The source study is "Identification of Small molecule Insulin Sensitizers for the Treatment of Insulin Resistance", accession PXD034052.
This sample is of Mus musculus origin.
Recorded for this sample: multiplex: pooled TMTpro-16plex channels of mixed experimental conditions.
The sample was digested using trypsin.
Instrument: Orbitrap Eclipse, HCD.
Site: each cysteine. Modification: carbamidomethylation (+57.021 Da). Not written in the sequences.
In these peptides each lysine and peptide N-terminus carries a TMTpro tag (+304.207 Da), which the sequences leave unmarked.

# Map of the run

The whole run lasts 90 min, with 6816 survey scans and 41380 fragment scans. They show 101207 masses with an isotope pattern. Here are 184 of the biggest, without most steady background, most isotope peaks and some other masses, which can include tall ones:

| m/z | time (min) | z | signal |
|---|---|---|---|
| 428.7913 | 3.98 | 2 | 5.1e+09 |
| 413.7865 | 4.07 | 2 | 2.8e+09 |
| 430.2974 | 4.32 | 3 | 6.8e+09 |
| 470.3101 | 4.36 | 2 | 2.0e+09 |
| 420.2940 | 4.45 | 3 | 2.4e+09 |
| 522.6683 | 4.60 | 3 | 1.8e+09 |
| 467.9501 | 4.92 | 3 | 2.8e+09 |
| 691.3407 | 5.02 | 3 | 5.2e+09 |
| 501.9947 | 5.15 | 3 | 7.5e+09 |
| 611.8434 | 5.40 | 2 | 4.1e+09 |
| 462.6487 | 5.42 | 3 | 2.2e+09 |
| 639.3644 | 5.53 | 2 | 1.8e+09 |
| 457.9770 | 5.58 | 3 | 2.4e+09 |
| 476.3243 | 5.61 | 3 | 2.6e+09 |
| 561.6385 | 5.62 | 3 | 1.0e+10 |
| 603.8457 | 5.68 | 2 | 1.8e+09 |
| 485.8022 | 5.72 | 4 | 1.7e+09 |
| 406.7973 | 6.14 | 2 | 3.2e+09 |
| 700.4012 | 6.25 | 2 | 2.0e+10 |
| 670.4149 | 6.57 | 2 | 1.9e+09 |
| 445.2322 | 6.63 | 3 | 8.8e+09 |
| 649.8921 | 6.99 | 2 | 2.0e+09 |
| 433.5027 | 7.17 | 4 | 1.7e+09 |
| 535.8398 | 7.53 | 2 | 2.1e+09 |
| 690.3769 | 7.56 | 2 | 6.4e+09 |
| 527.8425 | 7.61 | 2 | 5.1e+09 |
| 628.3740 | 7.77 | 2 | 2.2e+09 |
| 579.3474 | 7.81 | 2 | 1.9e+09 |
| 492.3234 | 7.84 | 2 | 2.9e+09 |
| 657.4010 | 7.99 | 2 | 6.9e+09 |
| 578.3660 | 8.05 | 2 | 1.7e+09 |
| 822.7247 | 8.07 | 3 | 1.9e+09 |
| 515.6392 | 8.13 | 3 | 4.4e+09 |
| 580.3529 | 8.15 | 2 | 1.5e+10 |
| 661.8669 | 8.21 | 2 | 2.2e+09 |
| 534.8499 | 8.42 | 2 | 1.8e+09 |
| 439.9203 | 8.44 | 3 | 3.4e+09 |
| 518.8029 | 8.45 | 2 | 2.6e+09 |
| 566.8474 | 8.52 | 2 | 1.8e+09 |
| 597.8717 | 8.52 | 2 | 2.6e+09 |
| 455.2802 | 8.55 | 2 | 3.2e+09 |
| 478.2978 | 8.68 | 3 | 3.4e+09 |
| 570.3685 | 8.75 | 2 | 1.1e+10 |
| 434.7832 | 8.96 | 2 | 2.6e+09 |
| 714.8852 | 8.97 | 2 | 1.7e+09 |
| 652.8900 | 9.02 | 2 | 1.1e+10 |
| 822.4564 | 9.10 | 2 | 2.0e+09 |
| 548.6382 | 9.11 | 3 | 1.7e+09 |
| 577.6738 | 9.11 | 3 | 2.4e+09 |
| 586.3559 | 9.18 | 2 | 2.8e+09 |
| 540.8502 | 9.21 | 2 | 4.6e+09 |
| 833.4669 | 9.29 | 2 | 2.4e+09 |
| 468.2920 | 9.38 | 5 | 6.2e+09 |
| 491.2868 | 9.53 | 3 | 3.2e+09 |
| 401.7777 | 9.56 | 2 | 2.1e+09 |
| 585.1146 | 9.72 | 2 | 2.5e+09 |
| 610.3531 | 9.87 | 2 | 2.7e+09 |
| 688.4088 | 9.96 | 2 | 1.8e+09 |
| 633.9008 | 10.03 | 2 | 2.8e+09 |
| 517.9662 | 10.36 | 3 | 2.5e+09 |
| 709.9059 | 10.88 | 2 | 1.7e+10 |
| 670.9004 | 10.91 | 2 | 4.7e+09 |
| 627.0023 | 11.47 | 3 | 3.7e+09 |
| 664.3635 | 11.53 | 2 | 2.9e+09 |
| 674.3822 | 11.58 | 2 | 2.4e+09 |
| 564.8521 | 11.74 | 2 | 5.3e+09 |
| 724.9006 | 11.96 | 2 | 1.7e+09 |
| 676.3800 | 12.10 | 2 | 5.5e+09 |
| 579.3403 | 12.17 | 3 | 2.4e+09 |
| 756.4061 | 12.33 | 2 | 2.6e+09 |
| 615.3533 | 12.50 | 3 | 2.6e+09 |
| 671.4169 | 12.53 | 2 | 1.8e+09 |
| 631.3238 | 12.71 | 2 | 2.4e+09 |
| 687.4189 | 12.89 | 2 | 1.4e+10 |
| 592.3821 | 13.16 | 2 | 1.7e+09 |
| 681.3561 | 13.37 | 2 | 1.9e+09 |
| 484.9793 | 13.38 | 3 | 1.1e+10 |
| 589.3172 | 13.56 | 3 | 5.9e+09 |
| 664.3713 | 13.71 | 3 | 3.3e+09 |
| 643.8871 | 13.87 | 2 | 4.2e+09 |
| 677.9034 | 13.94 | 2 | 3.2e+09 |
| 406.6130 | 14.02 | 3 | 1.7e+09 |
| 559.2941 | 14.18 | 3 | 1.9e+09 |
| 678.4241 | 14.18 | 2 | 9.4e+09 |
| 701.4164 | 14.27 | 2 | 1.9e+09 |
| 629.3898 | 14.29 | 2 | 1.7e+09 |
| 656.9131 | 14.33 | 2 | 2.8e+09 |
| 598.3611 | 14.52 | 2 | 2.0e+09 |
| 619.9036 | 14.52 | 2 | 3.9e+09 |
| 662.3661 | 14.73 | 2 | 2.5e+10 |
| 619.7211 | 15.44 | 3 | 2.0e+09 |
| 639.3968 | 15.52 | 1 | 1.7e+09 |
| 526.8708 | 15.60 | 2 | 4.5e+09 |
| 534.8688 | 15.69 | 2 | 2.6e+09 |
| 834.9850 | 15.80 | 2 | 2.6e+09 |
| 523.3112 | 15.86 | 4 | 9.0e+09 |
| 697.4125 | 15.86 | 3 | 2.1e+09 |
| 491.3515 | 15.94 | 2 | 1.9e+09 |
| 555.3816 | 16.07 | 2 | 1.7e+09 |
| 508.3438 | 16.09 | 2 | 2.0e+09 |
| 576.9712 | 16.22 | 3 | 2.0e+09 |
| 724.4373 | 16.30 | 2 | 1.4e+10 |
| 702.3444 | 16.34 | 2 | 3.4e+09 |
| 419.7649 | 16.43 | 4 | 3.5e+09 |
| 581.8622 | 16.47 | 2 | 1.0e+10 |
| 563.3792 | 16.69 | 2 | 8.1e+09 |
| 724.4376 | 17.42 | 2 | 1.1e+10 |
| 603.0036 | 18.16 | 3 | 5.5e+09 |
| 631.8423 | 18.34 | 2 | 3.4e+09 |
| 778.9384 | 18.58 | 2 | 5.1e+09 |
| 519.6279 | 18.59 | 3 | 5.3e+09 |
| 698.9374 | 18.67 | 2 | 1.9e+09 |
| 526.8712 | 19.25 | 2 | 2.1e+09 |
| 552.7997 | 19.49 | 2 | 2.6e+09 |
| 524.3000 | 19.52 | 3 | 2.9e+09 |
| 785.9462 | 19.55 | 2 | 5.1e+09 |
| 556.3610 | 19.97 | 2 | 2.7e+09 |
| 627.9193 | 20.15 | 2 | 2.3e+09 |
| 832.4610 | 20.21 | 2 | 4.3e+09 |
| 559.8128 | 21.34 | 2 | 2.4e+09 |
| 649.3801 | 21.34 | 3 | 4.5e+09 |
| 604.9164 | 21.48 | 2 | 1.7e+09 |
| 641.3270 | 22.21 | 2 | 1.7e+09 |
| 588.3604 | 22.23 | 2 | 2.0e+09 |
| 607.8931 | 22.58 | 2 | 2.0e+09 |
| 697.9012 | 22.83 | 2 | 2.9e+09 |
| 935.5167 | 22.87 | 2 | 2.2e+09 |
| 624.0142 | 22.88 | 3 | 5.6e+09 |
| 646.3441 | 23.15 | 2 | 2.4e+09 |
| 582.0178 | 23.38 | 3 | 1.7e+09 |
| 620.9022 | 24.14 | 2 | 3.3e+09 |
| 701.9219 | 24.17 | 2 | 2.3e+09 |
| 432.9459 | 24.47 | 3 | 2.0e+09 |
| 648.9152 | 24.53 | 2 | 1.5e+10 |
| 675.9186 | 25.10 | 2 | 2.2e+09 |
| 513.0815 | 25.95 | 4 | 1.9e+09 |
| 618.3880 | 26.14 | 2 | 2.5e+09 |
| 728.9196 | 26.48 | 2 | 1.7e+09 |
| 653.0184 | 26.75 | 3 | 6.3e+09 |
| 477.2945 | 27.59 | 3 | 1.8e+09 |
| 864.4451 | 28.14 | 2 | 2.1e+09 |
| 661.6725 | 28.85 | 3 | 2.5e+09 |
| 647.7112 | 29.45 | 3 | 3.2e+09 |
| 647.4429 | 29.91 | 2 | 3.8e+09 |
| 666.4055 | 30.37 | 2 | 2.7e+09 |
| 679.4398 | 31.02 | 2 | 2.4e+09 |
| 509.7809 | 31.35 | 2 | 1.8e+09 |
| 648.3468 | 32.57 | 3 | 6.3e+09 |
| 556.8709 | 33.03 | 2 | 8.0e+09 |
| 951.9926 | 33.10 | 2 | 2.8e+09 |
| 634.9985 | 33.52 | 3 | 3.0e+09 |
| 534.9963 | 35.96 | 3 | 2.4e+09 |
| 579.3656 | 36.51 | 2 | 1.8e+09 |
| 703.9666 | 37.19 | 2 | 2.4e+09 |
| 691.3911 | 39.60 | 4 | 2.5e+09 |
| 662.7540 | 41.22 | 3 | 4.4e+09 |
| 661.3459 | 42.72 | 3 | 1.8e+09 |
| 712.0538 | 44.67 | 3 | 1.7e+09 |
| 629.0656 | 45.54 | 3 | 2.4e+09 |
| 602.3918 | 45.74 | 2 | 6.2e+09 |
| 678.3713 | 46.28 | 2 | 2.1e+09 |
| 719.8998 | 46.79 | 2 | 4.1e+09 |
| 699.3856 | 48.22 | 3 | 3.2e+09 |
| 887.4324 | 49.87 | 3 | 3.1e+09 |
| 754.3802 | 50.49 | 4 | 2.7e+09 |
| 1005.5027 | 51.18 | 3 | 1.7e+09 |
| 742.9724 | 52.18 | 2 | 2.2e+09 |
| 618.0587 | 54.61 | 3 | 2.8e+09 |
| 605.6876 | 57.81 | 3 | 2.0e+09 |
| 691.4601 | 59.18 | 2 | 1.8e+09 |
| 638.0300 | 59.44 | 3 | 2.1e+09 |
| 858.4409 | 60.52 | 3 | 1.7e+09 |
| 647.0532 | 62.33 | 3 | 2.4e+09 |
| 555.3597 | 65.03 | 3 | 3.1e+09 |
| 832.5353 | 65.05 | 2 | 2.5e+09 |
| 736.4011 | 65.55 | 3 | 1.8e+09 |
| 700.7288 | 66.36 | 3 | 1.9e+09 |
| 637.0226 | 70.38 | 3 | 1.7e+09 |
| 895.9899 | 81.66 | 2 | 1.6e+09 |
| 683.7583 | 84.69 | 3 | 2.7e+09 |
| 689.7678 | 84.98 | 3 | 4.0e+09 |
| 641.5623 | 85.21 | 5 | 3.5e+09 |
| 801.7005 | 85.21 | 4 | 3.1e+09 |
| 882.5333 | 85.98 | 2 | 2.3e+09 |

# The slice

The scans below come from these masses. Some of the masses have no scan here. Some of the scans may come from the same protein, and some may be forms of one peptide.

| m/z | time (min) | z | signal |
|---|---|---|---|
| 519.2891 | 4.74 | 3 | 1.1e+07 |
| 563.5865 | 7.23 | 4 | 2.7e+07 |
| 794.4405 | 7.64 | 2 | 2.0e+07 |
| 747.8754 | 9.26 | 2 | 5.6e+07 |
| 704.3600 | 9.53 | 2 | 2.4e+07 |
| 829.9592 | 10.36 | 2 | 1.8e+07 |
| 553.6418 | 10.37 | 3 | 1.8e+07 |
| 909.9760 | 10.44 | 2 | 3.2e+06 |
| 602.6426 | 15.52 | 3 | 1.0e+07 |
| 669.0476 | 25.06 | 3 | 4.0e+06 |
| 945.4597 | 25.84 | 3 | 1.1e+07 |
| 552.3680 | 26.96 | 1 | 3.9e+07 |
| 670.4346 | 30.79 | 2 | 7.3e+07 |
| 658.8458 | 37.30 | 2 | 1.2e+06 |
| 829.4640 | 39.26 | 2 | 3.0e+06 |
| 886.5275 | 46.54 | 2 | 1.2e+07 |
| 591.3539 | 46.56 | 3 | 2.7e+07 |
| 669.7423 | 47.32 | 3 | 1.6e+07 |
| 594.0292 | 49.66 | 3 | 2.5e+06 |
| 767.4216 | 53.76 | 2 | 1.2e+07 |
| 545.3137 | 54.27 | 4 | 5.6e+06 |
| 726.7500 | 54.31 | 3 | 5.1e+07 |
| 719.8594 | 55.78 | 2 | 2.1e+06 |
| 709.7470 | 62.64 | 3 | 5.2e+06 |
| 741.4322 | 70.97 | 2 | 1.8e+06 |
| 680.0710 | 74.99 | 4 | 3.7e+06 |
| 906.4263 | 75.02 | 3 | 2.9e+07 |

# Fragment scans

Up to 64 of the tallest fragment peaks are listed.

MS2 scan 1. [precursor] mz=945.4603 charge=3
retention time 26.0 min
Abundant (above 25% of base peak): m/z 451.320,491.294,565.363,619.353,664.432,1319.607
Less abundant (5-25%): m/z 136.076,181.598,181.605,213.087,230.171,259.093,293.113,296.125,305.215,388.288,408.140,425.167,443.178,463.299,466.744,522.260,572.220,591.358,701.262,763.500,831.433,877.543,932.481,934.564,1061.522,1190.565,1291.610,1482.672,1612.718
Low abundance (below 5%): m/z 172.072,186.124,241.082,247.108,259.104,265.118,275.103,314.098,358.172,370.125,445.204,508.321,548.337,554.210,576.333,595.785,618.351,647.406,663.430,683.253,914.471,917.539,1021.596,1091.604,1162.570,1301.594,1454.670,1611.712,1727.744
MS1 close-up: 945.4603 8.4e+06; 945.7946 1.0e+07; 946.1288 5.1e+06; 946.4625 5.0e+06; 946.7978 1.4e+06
Likeliest peptide: WQPDTEEEYEDSSGNVVNK (secure, 99%)
Marked peaks: 136.076 -> imm(Y); 172.072 -> internal GN; 213.087 -> internal PD; 241.082 -> internal EE-18; 259.093 -> internal EE; 259.104 -> internal SGN; 265.118 -> internal EY-28; 275.103 -> internal EY-18; 293.113 -> internal EY; 305.215 -> cleaved tag; 358.172 -> internal SGNV; 408.140 -> internal YED; 443.178 -> internal PDTE; 451.320 -> y1; 463.299 -> a1; 491.294 -> b1; 548.337 -> y2-17; 565.363 -> y2; 572.220 -> internal PDTEE; 591.358 -> a2; 619.353 -> b2; 647.406 -> y3-17; 664.432 -> y3; 701.262 -> internal PDTEEE; 763.500 -> y4; 831.433 -> b4; 877.543 -> y5; 914.471 -> b5-18; 917.539 -> y6-17; 932.481 -> b5; 934.564 -> y6; 1021.596 -> y7; 1061.522 -> b6; 1091.604 -> y8-17; 1162.570 -> a7; 1190.565 -> b7; 1291.610 -> a8; 1301.594 -> b8-18; 1319.607 -> b8; 1454.670 -> a9; 1482.672 -> b9; 1611.712 -> b10; 1612.718 -> b10 M+1

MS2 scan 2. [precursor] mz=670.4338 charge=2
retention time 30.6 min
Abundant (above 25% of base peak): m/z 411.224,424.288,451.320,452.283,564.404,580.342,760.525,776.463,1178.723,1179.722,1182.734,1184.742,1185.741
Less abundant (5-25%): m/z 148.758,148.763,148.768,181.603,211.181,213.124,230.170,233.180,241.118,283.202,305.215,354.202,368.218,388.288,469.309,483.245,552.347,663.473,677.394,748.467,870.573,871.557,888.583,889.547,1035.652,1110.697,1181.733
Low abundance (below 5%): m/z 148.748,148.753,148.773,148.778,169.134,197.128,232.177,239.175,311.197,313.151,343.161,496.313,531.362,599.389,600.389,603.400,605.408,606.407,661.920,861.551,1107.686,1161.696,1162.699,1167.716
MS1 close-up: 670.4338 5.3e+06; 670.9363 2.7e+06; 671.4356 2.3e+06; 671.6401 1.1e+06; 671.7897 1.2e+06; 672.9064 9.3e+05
Likeliest peptide: not identified

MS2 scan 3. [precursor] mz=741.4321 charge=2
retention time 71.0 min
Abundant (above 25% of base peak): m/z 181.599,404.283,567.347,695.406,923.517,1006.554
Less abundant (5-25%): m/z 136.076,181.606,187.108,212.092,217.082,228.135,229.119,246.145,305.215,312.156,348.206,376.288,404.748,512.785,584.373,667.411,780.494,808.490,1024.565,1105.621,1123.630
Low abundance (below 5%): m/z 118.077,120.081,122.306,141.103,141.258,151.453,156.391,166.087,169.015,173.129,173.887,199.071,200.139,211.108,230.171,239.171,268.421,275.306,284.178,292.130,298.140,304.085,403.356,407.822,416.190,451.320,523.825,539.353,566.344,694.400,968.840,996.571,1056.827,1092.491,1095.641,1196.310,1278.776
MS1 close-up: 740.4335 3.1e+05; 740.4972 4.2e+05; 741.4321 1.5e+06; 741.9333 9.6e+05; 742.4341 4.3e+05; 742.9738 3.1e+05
Likeliest peptide: VYQIDTVINL (secure, 99%)
Marked peaks: 136.076 -> imm(Y); 199.071 -> internal DT-18; 217.082 -> internal DT; 228.135 -> y2-18; 229.119 -> y2-17; 246.145 -> y2; 292.130 -> internal YQ; 305.215 -> cleaved tag; 376.288 -> a1; 404.283 -> b1; 539.353 -> a2; 567.347 -> b2; 667.411 -> a3; 695.406 -> b3; 780.494 -> a4; 808.490 -> b4; 923.517 -> b5; 996.571 -> a6; 1006.554 -> b6-18; 1024.565 -> b6; 1095.641 -> a7; 1105.621 -> b7-18; 1123.630 -> b7

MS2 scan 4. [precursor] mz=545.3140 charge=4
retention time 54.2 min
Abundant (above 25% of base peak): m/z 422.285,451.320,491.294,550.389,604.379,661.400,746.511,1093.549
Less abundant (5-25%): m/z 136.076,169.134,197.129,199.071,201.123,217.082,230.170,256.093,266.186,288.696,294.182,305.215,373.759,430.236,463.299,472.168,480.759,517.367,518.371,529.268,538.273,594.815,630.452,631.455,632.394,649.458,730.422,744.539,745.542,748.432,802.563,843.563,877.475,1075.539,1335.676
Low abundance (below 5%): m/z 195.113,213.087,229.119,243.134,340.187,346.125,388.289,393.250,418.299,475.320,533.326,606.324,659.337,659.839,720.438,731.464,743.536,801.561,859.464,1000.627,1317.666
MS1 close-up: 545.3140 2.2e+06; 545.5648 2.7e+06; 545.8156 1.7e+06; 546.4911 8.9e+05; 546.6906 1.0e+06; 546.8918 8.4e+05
Likeliest peptide: WIGSETDLEPPVVK (secure, 99%)
Marked peaks: 169.134 -> internal PV-28; 195.113 -> internal PP; 197.129 -> internal PV; 199.071 -> internal SE-18; 201.123 -> internal DL-28; 217.082 -> internal SE; 229.119 -> internal DL; 243.134 -> internal LE; 294.182 -> internal PPV; 305.215 -> cleaved tag; 340.187 -> internal LEP; 346.125 -> internal ETD; 373.759 -> y4^2; 393.250 -> internal PPVV; 422.285 -> y5^2; 451.320 -> y1; 463.299 -> a1; 491.294 -> b1; 550.389 -> y2; 604.379 -> b2; 649.458 -> y3; 661.400 -> b3; 720.438 -> a4; 730.422 -> b4-18; 746.511 -> y4; 748.432 -> b4; 843.563 -> y5; 859.464 -> b5-18; 877.475 -> b5; 1075.539 -> b7-18; 1093.549 -> b7; 1317.666 -> b9-18; 1335.676 -> b9

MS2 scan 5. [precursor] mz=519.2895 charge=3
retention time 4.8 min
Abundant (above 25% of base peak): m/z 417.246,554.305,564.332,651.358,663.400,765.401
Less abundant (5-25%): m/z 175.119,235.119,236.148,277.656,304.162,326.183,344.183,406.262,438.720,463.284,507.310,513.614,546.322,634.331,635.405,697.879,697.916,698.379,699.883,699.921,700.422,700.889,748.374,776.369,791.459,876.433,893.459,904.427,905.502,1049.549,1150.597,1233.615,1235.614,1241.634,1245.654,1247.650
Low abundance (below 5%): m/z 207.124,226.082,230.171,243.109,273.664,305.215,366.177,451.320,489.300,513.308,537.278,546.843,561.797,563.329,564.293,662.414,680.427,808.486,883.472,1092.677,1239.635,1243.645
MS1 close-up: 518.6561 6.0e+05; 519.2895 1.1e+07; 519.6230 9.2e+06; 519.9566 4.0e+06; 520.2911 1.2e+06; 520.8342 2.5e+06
Likeliest peptide: TTGVQNPHIER (secure, 99%)
Marked peaks: 175.119 -> y1; 207.124 -> internal PH-28; 235.119 -> internal PH; 243.109 -> internal QN; 277.656 -> y4^2; 304.162 -> y2; 305.215 -> cleaved tag; 326.183 -> y5^2; 406.262 -> b1; 417.246 -> y3; 438.720 -> y7-17^2; 489.300 -> b2-18; 507.310 -> b2; 513.614 -> parent-17^3; 537.278 -> y4-17; 546.322 -> b3-18; 554.305 -> y4; 561.797 -> b8-17^2; 564.332 -> b3; 634.331 -> y5-17; 635.405 -> a4; 651.358 -> y5; 663.400 -> b4; 748.374 -> y6-17; 765.401 -> y6; 791.459 -> b5; 876.433 -> y7-17; 893.459 -> y7; 905.502 -> b6; 1049.549 -> y9; 1150.597 -> y10

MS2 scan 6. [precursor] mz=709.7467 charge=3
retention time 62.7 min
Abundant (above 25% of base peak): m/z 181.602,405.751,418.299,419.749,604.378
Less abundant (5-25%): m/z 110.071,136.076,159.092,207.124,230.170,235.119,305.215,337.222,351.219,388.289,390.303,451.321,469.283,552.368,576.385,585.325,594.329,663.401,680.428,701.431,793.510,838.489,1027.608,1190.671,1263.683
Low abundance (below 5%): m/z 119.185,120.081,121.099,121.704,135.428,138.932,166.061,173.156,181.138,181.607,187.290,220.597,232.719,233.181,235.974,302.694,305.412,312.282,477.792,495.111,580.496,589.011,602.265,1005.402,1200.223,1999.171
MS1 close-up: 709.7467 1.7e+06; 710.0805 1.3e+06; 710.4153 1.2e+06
Likeliest peptide: IWPHVYSFLQTK (secure, 99%)
Marked peaks: 110.071 -> imm(H); 120.081 -> imm(F); 136.076 -> imm(Y); 159.092 -> imm(W); 207.124 -> internal PH-28; 235.119 -> internal PH; 305.215 -> cleaved tag; 390.303 -> a1; 418.299 -> b1; 419.749 -> b4^2; 451.321 -> y1; 469.283 -> b5^2; 552.368 -> y2; 576.385 -> a2; 585.325 -> b7-18^2; 594.329 -> b7^2; 604.378 -> b2; 663.401 -> y3-17; 680.428 -> y3; 701.431 -> b3; 793.510 -> y4; 838.489 -> b4; 1027.608 -> y6; 1190.671 -> y7

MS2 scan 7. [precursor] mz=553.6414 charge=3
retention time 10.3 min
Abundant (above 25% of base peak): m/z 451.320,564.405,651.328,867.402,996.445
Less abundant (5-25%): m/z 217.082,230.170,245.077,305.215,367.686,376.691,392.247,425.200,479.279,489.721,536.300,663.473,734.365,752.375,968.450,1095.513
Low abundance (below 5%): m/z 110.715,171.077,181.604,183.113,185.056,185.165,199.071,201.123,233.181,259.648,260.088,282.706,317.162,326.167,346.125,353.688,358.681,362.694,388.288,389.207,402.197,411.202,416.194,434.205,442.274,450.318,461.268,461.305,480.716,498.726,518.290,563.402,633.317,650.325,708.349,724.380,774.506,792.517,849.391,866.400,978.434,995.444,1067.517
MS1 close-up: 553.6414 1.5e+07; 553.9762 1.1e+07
Likeliest peptide: SSGDTDEVLK (secure, 99%)
Marked peaks: 199.071 -> internal DT-18; 217.082 -> internal DT; 245.077 -> internal DE; 260.088 -> internal SGD; 282.706 -> y2^2; 305.215 -> cleaved tag; 346.125 -> internal TDE; 392.247 -> b1; 451.320 -> y1; 461.268 -> b2-18; 479.279 -> b2; 518.290 -> b3-18; 536.300 -> b3; 564.405 -> y2; 633.317 -> b4-18; 651.328 -> b4; 663.473 -> y3; 724.380 -> a5; 734.365 -> b5-18; 752.375 -> b5; 774.506 -> y4-18; 792.517 -> y4; 849.391 -> b6-18; 867.402 -> b6; 968.450 -> a7; 978.434 -> b7-18; 996.445 -> b7; 1067.517 -> a8; 1095.513 -> b8

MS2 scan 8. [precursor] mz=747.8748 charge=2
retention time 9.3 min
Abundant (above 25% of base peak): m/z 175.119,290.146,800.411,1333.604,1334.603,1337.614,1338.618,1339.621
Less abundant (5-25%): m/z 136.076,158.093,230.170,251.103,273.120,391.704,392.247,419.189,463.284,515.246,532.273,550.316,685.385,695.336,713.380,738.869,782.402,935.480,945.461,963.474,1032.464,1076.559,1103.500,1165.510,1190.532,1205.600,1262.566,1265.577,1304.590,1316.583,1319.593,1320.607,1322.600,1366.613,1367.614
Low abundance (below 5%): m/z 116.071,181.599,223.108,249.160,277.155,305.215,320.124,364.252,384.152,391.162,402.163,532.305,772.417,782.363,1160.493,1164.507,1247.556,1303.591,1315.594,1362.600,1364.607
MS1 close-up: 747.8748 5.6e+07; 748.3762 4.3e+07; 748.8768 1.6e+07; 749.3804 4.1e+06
Likeliest peptide: SASYSYLEDR (secure, 99%)
Marked peaks: 136.076 -> imm(Y); 158.093 -> y1-17; 175.119 -> y1; 273.120 -> y2-17; 290.146 -> y2; 305.215 -> cleaved tag; 364.252 -> a1; 392.247 -> b1; 402.163 -> y3-17; 419.189 -> y3; 463.284 -> b2; 515.246 -> y4-17; 532.273 -> y4; 532.305 -> b3-18; 550.316 -> b3; 685.385 -> a4; 695.336 -> y5; 713.380 -> b4; 738.869 -> parent-18^2; 772.417 -> a5; 782.363 -> y6; 782.402 -> b5-18; 800.411 -> b5; 935.480 -> a6; 945.461 -> b6-18; 963.474 -> b6; 1032.464 -> y8; 1076.559 -> b7; 1103.500 -> y9; 1205.600 -> b8

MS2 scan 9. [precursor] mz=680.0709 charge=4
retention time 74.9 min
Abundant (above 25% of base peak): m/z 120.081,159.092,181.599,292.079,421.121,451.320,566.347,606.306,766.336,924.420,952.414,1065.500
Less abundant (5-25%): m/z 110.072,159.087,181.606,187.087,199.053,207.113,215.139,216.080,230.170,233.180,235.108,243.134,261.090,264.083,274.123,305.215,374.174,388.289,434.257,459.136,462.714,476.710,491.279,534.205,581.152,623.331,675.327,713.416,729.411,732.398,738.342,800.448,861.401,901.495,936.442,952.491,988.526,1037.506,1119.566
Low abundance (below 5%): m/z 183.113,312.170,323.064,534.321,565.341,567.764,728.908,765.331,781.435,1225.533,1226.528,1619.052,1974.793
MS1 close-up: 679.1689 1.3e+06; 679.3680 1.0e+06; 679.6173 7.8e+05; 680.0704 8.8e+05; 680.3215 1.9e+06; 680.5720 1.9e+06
Likeliest peptide: EGDCWICMELMSTSFDK (secure, 99%)
Marked peaks: 120.081 -> imm(F); 159.092 -> imm(W); 207.113 -> internal SF-28; 215.139 -> internal EL-28; 235.108 -> internal SF; 243.134 -> internal EL; 261.090 -> internal ME; 264.083 -> internal CM-28; 274.123 -> internal IC; 292.079 -> internal CM; 305.215 -> cleaved tag; 374.174 -> internal MEL; 421.121 -> internal CME; 434.257 -> b1; 451.320 -> y1; 491.279 -> b2; 534.205 -> internal ICME; 566.347 -> y2; 606.306 -> b3; 713.416 -> y3; 738.342 -> a4; 766.336 -> b4; 800.448 -> y4; 901.495 -> y5; 924.420 -> a5; 952.414 -> b5; 988.526 -> y6; 1037.506 -> a6; 1065.500 -> b6; 1119.566 -> y7; 1225.533 -> b7; 1226.528 -> b7 M+1

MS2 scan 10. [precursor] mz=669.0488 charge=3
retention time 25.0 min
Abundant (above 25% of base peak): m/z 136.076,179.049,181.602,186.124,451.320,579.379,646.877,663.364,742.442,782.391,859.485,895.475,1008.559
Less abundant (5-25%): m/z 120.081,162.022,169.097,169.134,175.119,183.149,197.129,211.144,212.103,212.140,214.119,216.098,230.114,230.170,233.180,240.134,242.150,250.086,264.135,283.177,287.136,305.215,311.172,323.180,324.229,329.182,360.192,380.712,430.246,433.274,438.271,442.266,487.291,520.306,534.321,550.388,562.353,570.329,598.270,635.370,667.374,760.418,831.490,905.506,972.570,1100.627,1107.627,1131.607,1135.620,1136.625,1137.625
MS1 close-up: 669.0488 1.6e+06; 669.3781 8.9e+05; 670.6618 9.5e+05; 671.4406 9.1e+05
Likeliest peptide: QTEPVLQYYQK (secure, 99%)
Marked peaks: 136.076 -> imm(Y); 305.215 -> cleaved tag; 433.274 -> b1; 438.271 -> internal PVLQ; 451.320 -> y1; 534.321 -> b2; 562.353 -> y2-17; 579.379 -> y2; 635.370 -> a3; 663.364 -> b3; 742.442 -> y3; 760.418 -> b4; 831.490 -> a5; 859.485 -> b5; 905.506 -> y4; 972.570 -> b6; 1100.627 -> b7

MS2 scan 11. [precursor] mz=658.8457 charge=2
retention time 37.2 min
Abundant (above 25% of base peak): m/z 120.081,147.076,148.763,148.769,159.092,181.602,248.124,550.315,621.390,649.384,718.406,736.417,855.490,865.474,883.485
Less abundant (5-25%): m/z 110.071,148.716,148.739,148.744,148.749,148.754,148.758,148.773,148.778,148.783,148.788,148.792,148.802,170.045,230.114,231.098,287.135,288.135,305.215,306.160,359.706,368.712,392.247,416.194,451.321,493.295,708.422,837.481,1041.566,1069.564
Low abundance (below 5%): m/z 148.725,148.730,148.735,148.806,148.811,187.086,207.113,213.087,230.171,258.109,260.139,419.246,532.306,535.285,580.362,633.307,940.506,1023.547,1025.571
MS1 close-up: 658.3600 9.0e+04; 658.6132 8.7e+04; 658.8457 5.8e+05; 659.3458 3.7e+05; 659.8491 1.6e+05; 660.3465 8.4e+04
Likeliest peptide: STGVSFWTQ (secure, 99%)
Marked peaks: 120.081 -> imm(F); 147.076 -> y1; 159.092 -> imm(W); 230.114 -> y2-18; 231.098 -> y2-17; 248.124 -> y2; 260.139 -> internal WT-28; 288.135 -> internal WT; 305.215 -> cleaved tag; 392.247 -> b1; 416.194 -> y3-18; 493.295 -> b2; 532.306 -> b3-18; 550.315 -> b3; 621.390 -> a4; 649.384 -> b4; 708.422 -> a5; 718.406 -> b5-18; 736.417 -> b5; 855.490 -> a6; 865.474 -> b6-18; 883.485 -> b6; 1041.566 -> a7; 1069.564 -> b7

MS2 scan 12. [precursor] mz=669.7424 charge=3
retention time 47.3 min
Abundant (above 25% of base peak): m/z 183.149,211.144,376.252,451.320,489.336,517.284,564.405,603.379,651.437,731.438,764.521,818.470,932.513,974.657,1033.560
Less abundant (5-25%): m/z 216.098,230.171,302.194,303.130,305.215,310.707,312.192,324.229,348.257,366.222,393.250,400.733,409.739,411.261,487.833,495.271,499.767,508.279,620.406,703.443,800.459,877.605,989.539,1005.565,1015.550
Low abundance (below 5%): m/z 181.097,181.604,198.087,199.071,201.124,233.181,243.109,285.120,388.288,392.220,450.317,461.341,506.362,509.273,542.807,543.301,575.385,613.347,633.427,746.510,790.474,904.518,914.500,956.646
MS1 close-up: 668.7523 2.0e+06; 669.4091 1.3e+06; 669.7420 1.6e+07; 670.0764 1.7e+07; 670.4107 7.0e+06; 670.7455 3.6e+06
Likeliest peptide: ALNQSNTPLLSLK (secure, 99%)
Marked peaks: 183.149 -> internal PL-28; 198.087 -> internal QS-18; 201.124 -> internal LS; 211.144 -> internal PL; 216.098 -> internal QS; 243.109 -> internal NQ; 285.120 -> internal SNT-18; 303.130 -> internal SNT; 305.215 -> cleaved tag; 312.192 -> internal TPL; 324.229 -> internal PLL; 348.257 -> a1; 376.252 -> b1; 411.261 -> internal PLLS; 451.320 -> y1; 461.341 -> a2; 487.833 -> y6^2; 489.336 -> b2; 564.405 -> y2; 575.385 -> a3; 603.379 -> b3; 633.427 -> y3-18; 651.437 -> y3; 703.443 -> a4; 731.438 -> b4; 746.510 -> y4-18; 764.521 -> y4; 790.474 -> a5; 800.459 -> b5-18; 818.470 -> b5; 877.605 -> y5; 904.518 -> a6; 914.500 -> b6-18; 932.513 -> b6; 956.646 -> y6-18; 974.657 -> y6; 1005.565 -> a7; 1015.550 -> b7-18; 1033.560 -> b7

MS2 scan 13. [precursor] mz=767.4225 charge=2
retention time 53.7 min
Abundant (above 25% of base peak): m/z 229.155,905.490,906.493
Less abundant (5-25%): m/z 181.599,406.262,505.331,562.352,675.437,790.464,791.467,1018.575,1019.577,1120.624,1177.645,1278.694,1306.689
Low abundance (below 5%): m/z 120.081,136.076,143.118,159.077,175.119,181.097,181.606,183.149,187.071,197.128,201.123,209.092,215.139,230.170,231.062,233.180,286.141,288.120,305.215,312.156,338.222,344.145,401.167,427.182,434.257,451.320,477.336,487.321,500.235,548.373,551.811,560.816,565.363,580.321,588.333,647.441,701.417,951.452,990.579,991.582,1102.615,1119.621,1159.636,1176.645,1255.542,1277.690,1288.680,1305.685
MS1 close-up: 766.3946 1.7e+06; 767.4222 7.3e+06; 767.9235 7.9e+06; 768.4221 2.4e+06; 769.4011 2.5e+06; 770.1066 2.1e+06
Likeliest peptide: TVGIDDLTGEPL (secure, 99%)
Marked peaks: 159.077 -> internal TG; 187.071 -> internal GE; 197.128 -> internal LT-18; 215.139 -> internal LT; 229.155 -> y2; 231.062 -> internal DD; 286.141 -> internal GID; 288.120 -> internal TGE; 305.215 -> cleaved tag; 344.145 -> internal IDD; 401.167 -> internal GIDD; 406.262 -> b1; 477.336 -> a2; 487.321 -> b2-18; 505.331 -> b2; 562.352 -> b3; 647.441 -> a4; 675.437 -> b4; 790.464 -> b5; 791.467 -> b5 M+1; 905.490 -> b6; 990.579 -> a7; 1018.575 -> b7; 1119.621 -> b8; 1176.645 -> b9; 1277.690 -> a10; 1305.685 -> b10

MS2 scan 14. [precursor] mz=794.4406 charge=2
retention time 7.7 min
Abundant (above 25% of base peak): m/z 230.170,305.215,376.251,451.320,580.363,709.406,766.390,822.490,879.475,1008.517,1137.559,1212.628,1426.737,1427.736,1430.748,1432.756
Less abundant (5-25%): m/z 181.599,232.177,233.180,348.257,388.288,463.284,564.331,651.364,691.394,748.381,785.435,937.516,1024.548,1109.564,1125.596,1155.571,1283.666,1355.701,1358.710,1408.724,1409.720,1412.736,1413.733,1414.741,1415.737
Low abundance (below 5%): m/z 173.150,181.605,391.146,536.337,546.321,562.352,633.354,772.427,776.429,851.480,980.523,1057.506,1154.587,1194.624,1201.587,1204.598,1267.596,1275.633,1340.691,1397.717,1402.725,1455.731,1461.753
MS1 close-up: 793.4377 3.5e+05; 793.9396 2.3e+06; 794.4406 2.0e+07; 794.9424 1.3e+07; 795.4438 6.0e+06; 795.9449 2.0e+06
Likeliest peptide: ASTSDIEEK (secure, 99%)
Marked peaks: 305.215 -> cleaved tag; 348.257 -> a1; 376.251 -> b1; 391.146 -> internal STSD; 451.320 -> y1; 463.284 -> b2; 536.337 -> a3; 546.321 -> b3-18; 562.352 -> y2-18; 564.331 -> b3; 580.363 -> y2; 633.354 -> b4-18; 651.364 -> b4; 691.394 -> y3-18; 709.406 -> y3; 748.381 -> b5-18; 766.390 -> b5; 785.435 -> parent-18^2; 822.490 -> y4; 851.480 -> a6; 879.475 -> b6; 937.516 -> y5; 980.523 -> a7; 1008.517 -> b7; 1024.548 -> y6; 1109.564 -> a8; 1125.596 -> y7; 1137.559 -> b8; 1194.624 -> y8-18; 1212.628 -> y8

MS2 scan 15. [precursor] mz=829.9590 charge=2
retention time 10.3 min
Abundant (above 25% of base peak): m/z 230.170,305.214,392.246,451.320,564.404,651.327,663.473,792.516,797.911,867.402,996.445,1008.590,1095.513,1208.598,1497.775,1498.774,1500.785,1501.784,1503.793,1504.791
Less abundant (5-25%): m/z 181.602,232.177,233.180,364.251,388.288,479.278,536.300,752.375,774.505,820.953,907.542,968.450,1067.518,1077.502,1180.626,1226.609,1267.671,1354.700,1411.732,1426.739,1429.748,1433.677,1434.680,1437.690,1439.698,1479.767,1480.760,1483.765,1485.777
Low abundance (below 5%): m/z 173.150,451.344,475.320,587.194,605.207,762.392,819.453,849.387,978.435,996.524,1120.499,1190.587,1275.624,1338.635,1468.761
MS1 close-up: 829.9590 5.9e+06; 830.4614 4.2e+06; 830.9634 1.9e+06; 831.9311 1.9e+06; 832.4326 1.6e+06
Same neutral mass as scan 7, in a different charge state and at about the same time. Recurring here: that scan's b5, b6, b7, b8, y1, y2, y3 and y4.
Likeliest peptide: SSGDTDEVLK (secure, 99%)
Marked peaks: 305.214 -> cleaved tag; 364.251 -> a1; 392.246 -> b1; 451.320 -> y1; 479.278 -> b2; 536.300 -> b3; 564.404 -> y2; 651.327 -> b4; 663.473 -> y3; 752.375 -> b5; 774.505 -> y4-18; 792.516 -> y4; 820.953 -> parent-18^2; 849.387 -> b6-18; 867.402 -> b6; 907.542 -> y5; 968.450 -> a7; 978.435 -> b7-18; 996.445 -> b7; 1008.590 -> y6; 1067.518 -> a8; 1077.502 -> b8-18; 1095.513 -> b8; 1190.587 -> b9-18; 1208.598 -> b9; 1267.671 -> y9

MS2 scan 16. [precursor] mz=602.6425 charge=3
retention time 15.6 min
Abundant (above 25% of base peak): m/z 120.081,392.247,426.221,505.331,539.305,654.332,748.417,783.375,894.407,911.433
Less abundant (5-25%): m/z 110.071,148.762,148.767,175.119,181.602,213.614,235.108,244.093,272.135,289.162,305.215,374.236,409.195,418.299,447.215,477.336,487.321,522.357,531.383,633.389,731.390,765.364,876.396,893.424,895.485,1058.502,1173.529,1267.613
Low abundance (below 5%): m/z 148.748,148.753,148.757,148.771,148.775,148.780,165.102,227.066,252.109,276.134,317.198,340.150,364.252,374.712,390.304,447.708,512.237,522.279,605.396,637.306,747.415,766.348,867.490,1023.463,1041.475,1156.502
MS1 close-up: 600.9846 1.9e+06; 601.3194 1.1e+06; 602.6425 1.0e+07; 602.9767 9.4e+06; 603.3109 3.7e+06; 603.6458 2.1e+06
Likeliest peptide: SLQDFQEDIHNR (secure, 99%)
Marked peaks: 110.071 -> imm(H); 120.081 -> imm(F); 175.119 -> y1; 213.614 -> y3^2; 244.093 -> internal QD; 252.109 -> internal HN; 272.135 -> y2-17; 276.134 -> internal FQ; 289.162 -> y2; 305.215 -> cleaved tag; 364.252 -> a1; 392.247 -> b1; 409.195 -> y3-17; 426.221 -> y3; 447.215 -> y7-18^2; 447.708 -> y7-17^2; 477.336 -> a2; 487.321 -> b2-18; 505.331 -> b2; 522.279 -> y4-17; 539.305 -> y4; 605.396 -> a3; 633.389 -> b3; 637.306 -> y5-17; 654.332 -> y5; 731.390 -> b4-17; 748.417 -> b4; 765.364 -> y6-18; 766.348 -> y6-17; 783.375 -> y6; 867.490 -> a5; 893.424 -> y7-18; 894.407 -> y7-17; 895.485 -> b5; 911.433 -> y7; 1041.475 -> y8-17; 1058.502 -> y8; 1156.502 -> y9-17; 1173.529 -> y9; 1267.613 -> b8

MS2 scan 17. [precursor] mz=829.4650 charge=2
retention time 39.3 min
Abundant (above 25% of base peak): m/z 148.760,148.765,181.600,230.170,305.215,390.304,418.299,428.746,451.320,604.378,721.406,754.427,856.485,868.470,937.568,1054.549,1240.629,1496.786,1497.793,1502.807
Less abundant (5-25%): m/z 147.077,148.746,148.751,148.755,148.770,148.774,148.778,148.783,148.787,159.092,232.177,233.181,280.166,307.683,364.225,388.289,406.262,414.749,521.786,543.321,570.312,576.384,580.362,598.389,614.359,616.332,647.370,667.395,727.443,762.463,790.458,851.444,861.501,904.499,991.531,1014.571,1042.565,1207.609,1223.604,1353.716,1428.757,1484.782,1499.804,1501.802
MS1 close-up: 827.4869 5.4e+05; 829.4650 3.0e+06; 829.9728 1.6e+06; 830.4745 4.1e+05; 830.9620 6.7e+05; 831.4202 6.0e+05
Likeliest peptide: LWWNSSEK (secure, 99%)
Marked peaks: 159.092 -> imm(W); 305.215 -> cleaved tag; 390.304 -> a1; 418.299 -> b1; 451.320 -> y1; 576.384 -> a2; 580.362 -> y2; 604.378 -> b2; 667.395 -> y3; 754.427 -> y4; 762.463 -> a3; 790.458 -> b3; 851.444 -> y5-17; 868.470 -> y5; 904.499 -> b4; 991.531 -> b5; 1054.549 -> y6; 1207.609 -> b7; 1223.604 -> y7-17; 1240.629 -> y7

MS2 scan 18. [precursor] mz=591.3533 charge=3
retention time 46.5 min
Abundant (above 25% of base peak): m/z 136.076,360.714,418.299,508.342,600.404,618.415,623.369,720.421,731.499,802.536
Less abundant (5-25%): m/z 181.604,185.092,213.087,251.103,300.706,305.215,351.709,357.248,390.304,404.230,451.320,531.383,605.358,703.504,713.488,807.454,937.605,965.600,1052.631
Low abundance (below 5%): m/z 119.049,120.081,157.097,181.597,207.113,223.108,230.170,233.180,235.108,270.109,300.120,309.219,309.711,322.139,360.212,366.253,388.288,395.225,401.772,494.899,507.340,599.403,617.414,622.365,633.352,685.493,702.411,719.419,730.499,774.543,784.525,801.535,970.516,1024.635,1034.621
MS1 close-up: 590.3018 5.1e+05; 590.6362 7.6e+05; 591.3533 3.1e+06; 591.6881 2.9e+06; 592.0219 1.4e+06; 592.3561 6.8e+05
Likeliest peptide: ILSIAYSPDGK (secure, 99%)
Marked peaks: 136.076 -> imm(Y); 157.097 -> internal SP-28; 185.092 -> internal SP; 207.113 -> internal AY-28; 213.087 -> internal PD; 223.108 -> internal YS-28; 235.108 -> internal AY; 251.103 -> internal YS; 270.109 -> internal PDG; 300.120 -> internal SPD; 305.215 -> cleaved tag; 322.139 -> internal AYS; 351.709 -> y4-18^2; 360.714 -> y4^2; 390.304 -> a1; 395.225 -> y5-18^2; 404.230 -> y5^2; 418.299 -> b1; 451.320 -> y1; 508.342 -> y2; 531.383 -> b2; 600.404 -> b3-18; 605.358 -> y3-18; 618.415 -> b3; 623.369 -> y3; 702.411 -> y4-18; 703.504 -> a4; 713.488 -> b4-18; 720.421 -> y4; 731.499 -> b4; 774.543 -> a5; 784.525 -> b5-18; 802.536 -> b5; 807.454 -> y5; 937.605 -> a6; 965.600 -> b6; 970.516 -> y6; 1024.635 -> a7; 1034.621 -> b7-18; 1052.631 -> b7

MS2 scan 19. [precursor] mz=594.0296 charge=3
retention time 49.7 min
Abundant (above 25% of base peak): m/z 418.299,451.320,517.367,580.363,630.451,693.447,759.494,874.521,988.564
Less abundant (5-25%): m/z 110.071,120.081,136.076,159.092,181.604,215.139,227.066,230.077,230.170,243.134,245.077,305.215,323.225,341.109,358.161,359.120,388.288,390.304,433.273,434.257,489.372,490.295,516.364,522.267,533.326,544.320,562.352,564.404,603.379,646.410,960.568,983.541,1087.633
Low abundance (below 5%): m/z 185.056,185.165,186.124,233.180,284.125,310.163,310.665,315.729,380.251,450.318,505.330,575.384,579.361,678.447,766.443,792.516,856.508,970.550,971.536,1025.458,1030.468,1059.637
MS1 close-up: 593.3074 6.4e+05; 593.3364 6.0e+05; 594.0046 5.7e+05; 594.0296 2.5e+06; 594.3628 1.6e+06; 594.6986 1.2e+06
Likeliest peptide: LVLEDNVLEK (secure, 99%)
Marked peaks: 215.139 -> internal LE-28; 227.066 -> internal ED-18; 230.077 -> internal DN; 243.134 -> internal LE; 245.077 -> internal ED; 305.215 -> cleaved tag; 341.109 -> internal EDN-18; 358.161 -> internal LED; 359.120 -> internal EDN; 390.304 -> a1; 418.299 -> b1; 451.320 -> y1; 489.372 -> a2; 517.367 -> b2; 562.352 -> y2-18; 580.363 -> y2; 630.451 -> b3; 693.447 -> y3; 759.494 -> b4; 792.516 -> y4; 856.508 -> b5-18; 874.521 -> b5; 960.568 -> a6; 970.550 -> b6-18; 971.536 -> b6-17; 988.564 -> b6; 1059.637 -> a7; 1087.633 -> b7

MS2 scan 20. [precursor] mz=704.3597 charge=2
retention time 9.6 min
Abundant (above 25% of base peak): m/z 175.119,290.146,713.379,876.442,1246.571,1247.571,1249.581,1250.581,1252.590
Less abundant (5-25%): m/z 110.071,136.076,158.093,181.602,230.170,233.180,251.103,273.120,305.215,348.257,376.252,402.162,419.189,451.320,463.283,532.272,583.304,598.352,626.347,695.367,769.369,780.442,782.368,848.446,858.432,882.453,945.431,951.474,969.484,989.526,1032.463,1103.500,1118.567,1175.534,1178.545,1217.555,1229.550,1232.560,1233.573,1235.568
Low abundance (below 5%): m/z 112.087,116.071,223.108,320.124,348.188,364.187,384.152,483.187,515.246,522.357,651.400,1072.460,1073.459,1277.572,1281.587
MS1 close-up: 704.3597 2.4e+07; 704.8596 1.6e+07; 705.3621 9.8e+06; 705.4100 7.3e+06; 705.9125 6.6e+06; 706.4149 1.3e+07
Against scan 8, this peptide measures about 87.03 Da lighter. Recurring here: that scan's y1, y2, y3, y4, y6 and y8. Shifted by that mass: scan 8's b2 to 376.252 (b1 here), b3 to 463.283 (b2 here), b4 to 626.347 (b3 here), b5 to 713.379 (b4 here), b6 to 876.442 (b5 here).
Likeliest peptide: ASYSYLEDR (secure, 99%)
Marked peaks: 112.087 -> imm(R-17); 136.076 -> imm(Y); 158.093 -> y1-17; 175.119 -> y1; 273.120 -> y2-17; 290.146 -> y2; 305.215 -> cleaved tag; 348.257 -> a1; 364.187 -> internal SYL; 376.252 -> b1; 402.162 -> y3-17; 419.189 -> y3; 463.283 -> b2; 515.246 -> y4-17; 532.272 -> y4; 598.352 -> a3; 626.347 -> b3; 695.367 -> b4-18; 713.379 -> b4; 782.368 -> y6; 848.446 -> a5; 858.432 -> b5-18; 876.442 -> b5; 945.431 -> y7; 989.526 -> b6; 1032.463 -> y8; 1118.567 -> b7

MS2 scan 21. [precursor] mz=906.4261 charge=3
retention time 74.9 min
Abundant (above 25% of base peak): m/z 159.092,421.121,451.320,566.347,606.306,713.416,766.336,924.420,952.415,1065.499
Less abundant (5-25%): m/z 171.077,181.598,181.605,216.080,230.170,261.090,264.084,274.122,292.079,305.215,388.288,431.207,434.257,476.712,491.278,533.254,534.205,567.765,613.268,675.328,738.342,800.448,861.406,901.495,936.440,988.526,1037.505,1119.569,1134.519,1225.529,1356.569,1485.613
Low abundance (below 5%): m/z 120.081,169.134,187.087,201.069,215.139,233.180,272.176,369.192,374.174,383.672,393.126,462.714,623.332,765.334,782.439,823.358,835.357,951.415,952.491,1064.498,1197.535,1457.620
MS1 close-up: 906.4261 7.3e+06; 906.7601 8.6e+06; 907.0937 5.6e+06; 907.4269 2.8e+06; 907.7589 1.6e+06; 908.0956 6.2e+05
The same neutral mass as scan 9, at another charge and at about the same time. The peaks in common include scan 9's b7, y1, y2, y3, y4, y5, y6 and y7.
Likeliest peptide: EGDCWICMELMSTSFDK (secure, 99%)
Marked peaks: 120.081 -> imm(F); 159.092 -> imm(W); 261.090 -> internal ME; 264.084 -> internal CM-28; 274.122 -> internal IC; 292.079 -> internal CM; 305.215 -> cleaved tag; 374.174 -> internal MEL; 421.121 -> internal CME; 434.257 -> b1; 451.320 -> y1; 491.278 -> b2; 534.205 -> internal ICME; 566.347 -> y2; 606.306 -> b3; 713.416 -> y3; 738.342 -> a4; 766.336 -> b4; 782.439 -> y4-18; 800.448 -> y4; 901.495 -> y5; 924.420 -> a5; 952.415 -> b5; 988.526 -> y6; 1037.505 -> a6; 1065.499 -> b6; 1119.569 -> y7; 1197.535 -> a7; 1225.529 -> b7; 1356.569 -> b8; 1457.620 -> a9; 1485.613 -> b9

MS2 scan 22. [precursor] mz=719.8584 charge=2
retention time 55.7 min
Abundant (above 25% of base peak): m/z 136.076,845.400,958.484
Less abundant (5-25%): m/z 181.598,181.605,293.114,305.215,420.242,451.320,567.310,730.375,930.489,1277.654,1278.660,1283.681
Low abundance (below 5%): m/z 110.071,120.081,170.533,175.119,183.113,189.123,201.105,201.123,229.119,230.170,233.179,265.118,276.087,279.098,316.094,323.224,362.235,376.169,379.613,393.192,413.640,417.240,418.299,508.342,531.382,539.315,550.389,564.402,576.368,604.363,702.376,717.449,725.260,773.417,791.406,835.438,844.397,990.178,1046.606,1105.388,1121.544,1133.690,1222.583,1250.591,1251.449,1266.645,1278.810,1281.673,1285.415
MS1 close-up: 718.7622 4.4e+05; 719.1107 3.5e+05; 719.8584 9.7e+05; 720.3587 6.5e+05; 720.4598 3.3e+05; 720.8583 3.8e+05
Likeliest peptide: DFYDIYEVA (secure, 99%)
Marked peaks: 120.081 -> imm(F); 136.076 -> imm(Y); 189.123 -> y2; 201.123 -> internal DI-28; 229.119 -> internal DI; 265.118 -> internal YE-28; 279.098 -> internal YD; 293.114 -> internal YE; 305.215 -> cleaved tag; 420.242 -> b1; 539.315 -> a2; 567.310 -> b2; 702.376 -> a3; 730.375 -> b3; 845.400 -> b4; 930.489 -> a5; 958.484 -> b5; 1121.544 -> b6; 1250.591 -> b7

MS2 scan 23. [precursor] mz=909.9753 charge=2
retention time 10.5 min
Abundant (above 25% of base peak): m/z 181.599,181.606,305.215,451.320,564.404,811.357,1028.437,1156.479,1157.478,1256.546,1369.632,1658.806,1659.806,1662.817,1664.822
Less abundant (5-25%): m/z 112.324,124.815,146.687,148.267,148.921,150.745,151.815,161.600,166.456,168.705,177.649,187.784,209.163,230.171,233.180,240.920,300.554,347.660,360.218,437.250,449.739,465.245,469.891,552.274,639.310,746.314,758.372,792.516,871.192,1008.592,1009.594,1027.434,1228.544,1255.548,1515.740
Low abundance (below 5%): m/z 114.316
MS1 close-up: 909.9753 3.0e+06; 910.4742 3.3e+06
Compared with scan 15, this peptide measures about 160.03 Da heavier. Shared peaks include that scan's y1, y2, y4 and y6. Shifted by that mass: that scan's b1 to 552.274 (b2 here), b2 to 639.310 (b3 here), b4 to 811.357 (b5 here), b6 to 1027.434 (b7 here), b7 to 1156.479 (b8 here).
Likeliest peptide: CSSGDTDEVLK (secure, 99%)
Marked peaks: 305.215 -> cleaved tag; 437.250 -> a1; 451.320 -> y1; 465.245 -> b1; 552.274 -> b2; 564.404 -> y2; 639.310 -> b3; 792.516 -> y4; 811.357 -> b5; 1008.592 -> y6; 1027.434 -> b7; 1028.437 -> b7 M+1; 1156.479 -> b8; 1157.478 -> b8 M+1; 1255.548 -> b9

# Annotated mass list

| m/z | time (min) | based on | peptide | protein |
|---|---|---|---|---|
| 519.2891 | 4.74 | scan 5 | TTGVQNPHIER | Map2k4 |
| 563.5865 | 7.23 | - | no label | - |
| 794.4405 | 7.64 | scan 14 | ASTSDIEEK | Ppp1r12a |
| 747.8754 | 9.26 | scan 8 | SASYSYLEDR | Ppp1r12a |
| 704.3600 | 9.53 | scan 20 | ASYSYLEDR | Ppp1r12a |
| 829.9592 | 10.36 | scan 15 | SSGDTDEVLK | Ppp1r12a |
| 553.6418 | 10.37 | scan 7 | SSGDTDEVLK | Ppp1r12a |
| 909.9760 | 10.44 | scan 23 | CSSGDTDEVLK | Ppp1r12a |
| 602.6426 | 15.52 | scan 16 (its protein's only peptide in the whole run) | SLQDFQEDIHNR | Tceal9 (rests on one peptide) |
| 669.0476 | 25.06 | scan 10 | QTEPVLQYYQK | Ak3 |
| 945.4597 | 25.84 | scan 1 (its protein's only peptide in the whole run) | WQPDTEEEYEDSSGNVVNK | Sf3a3 (rests on one peptide) |
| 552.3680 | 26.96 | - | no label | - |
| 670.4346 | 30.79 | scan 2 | no label | - |
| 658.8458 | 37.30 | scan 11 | STGVSFWTQ | Ppp1r12a |
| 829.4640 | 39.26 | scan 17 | LWWNSSEK | Ltn1 |
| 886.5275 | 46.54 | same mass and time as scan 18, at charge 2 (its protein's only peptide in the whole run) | ILSIAYSPDGK | Skic8 (rests on one peptide) |
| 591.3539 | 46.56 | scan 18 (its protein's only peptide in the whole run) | ILSIAYSPDGK | Skic8 (rests on one peptide) |
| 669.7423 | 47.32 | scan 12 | ALNQSNTPLLSLK | Tpcn1 |
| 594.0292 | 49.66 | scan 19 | LVLEDNVLEK | Ltn1 |
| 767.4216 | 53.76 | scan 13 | TVGIDDLTGEPL | Ak3 |
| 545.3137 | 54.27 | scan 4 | WIGSETDLEPPVVK | Ppp1r12a |
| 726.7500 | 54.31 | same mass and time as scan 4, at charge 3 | WIGSETDLEPPVVK | Ppp1r12a |
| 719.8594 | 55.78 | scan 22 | DFYDIYEVA | Tpcn1 |
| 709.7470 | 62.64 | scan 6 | IWPHVYSFLQTK | Ak3 |
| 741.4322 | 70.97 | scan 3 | VYQIDTVINL | Ak3 |
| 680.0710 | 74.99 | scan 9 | EGDCWICMELMSTSFDK | Map2k4 |
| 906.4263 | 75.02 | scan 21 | EGDCWICMELMSTSFDK | Map2k4 |

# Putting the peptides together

- Scans 3, 6, 10 and 13: 4 peptides of GTP:AMP phosphotransferase AK3, mitochondrial (Ak3, Q9WTP7). These scans cover residues 105-114, 147-158, 179-189 and 204-215 of its 227 residues.
- Scans 4, 7, 8, 11, 14, 15, 20 and 23: 7 peptides of Protein phosphatase 1 regulatory subunit 12A (Ppp1r12a, Q9DBR7). These scans cover residues 17-30, 48-58, 506-514, 851-859 and 907-916 of its 1029 residues.
- Scans 5, 9 and 21: 2 peptides of Dual specificity mitogen-activated protein kinase kinase 4 (Map2k4, P47809). These scans cover residues 63-73 and 169-185 of its 397 residues.
- Scans 12 and 22: 2 peptides of Two pore calcium channel protein 1 (Tpcn1, Q9EQJ0). These scans cover residues 386-407 of its 817 residues.
- Scans 17 and 19: 2 peptides of E3 ubiquitin-protein ligase listerin (Ltn1, Q6A009). These scans cover residues 1015-1024 and 1582-1589 of its 1767 residues.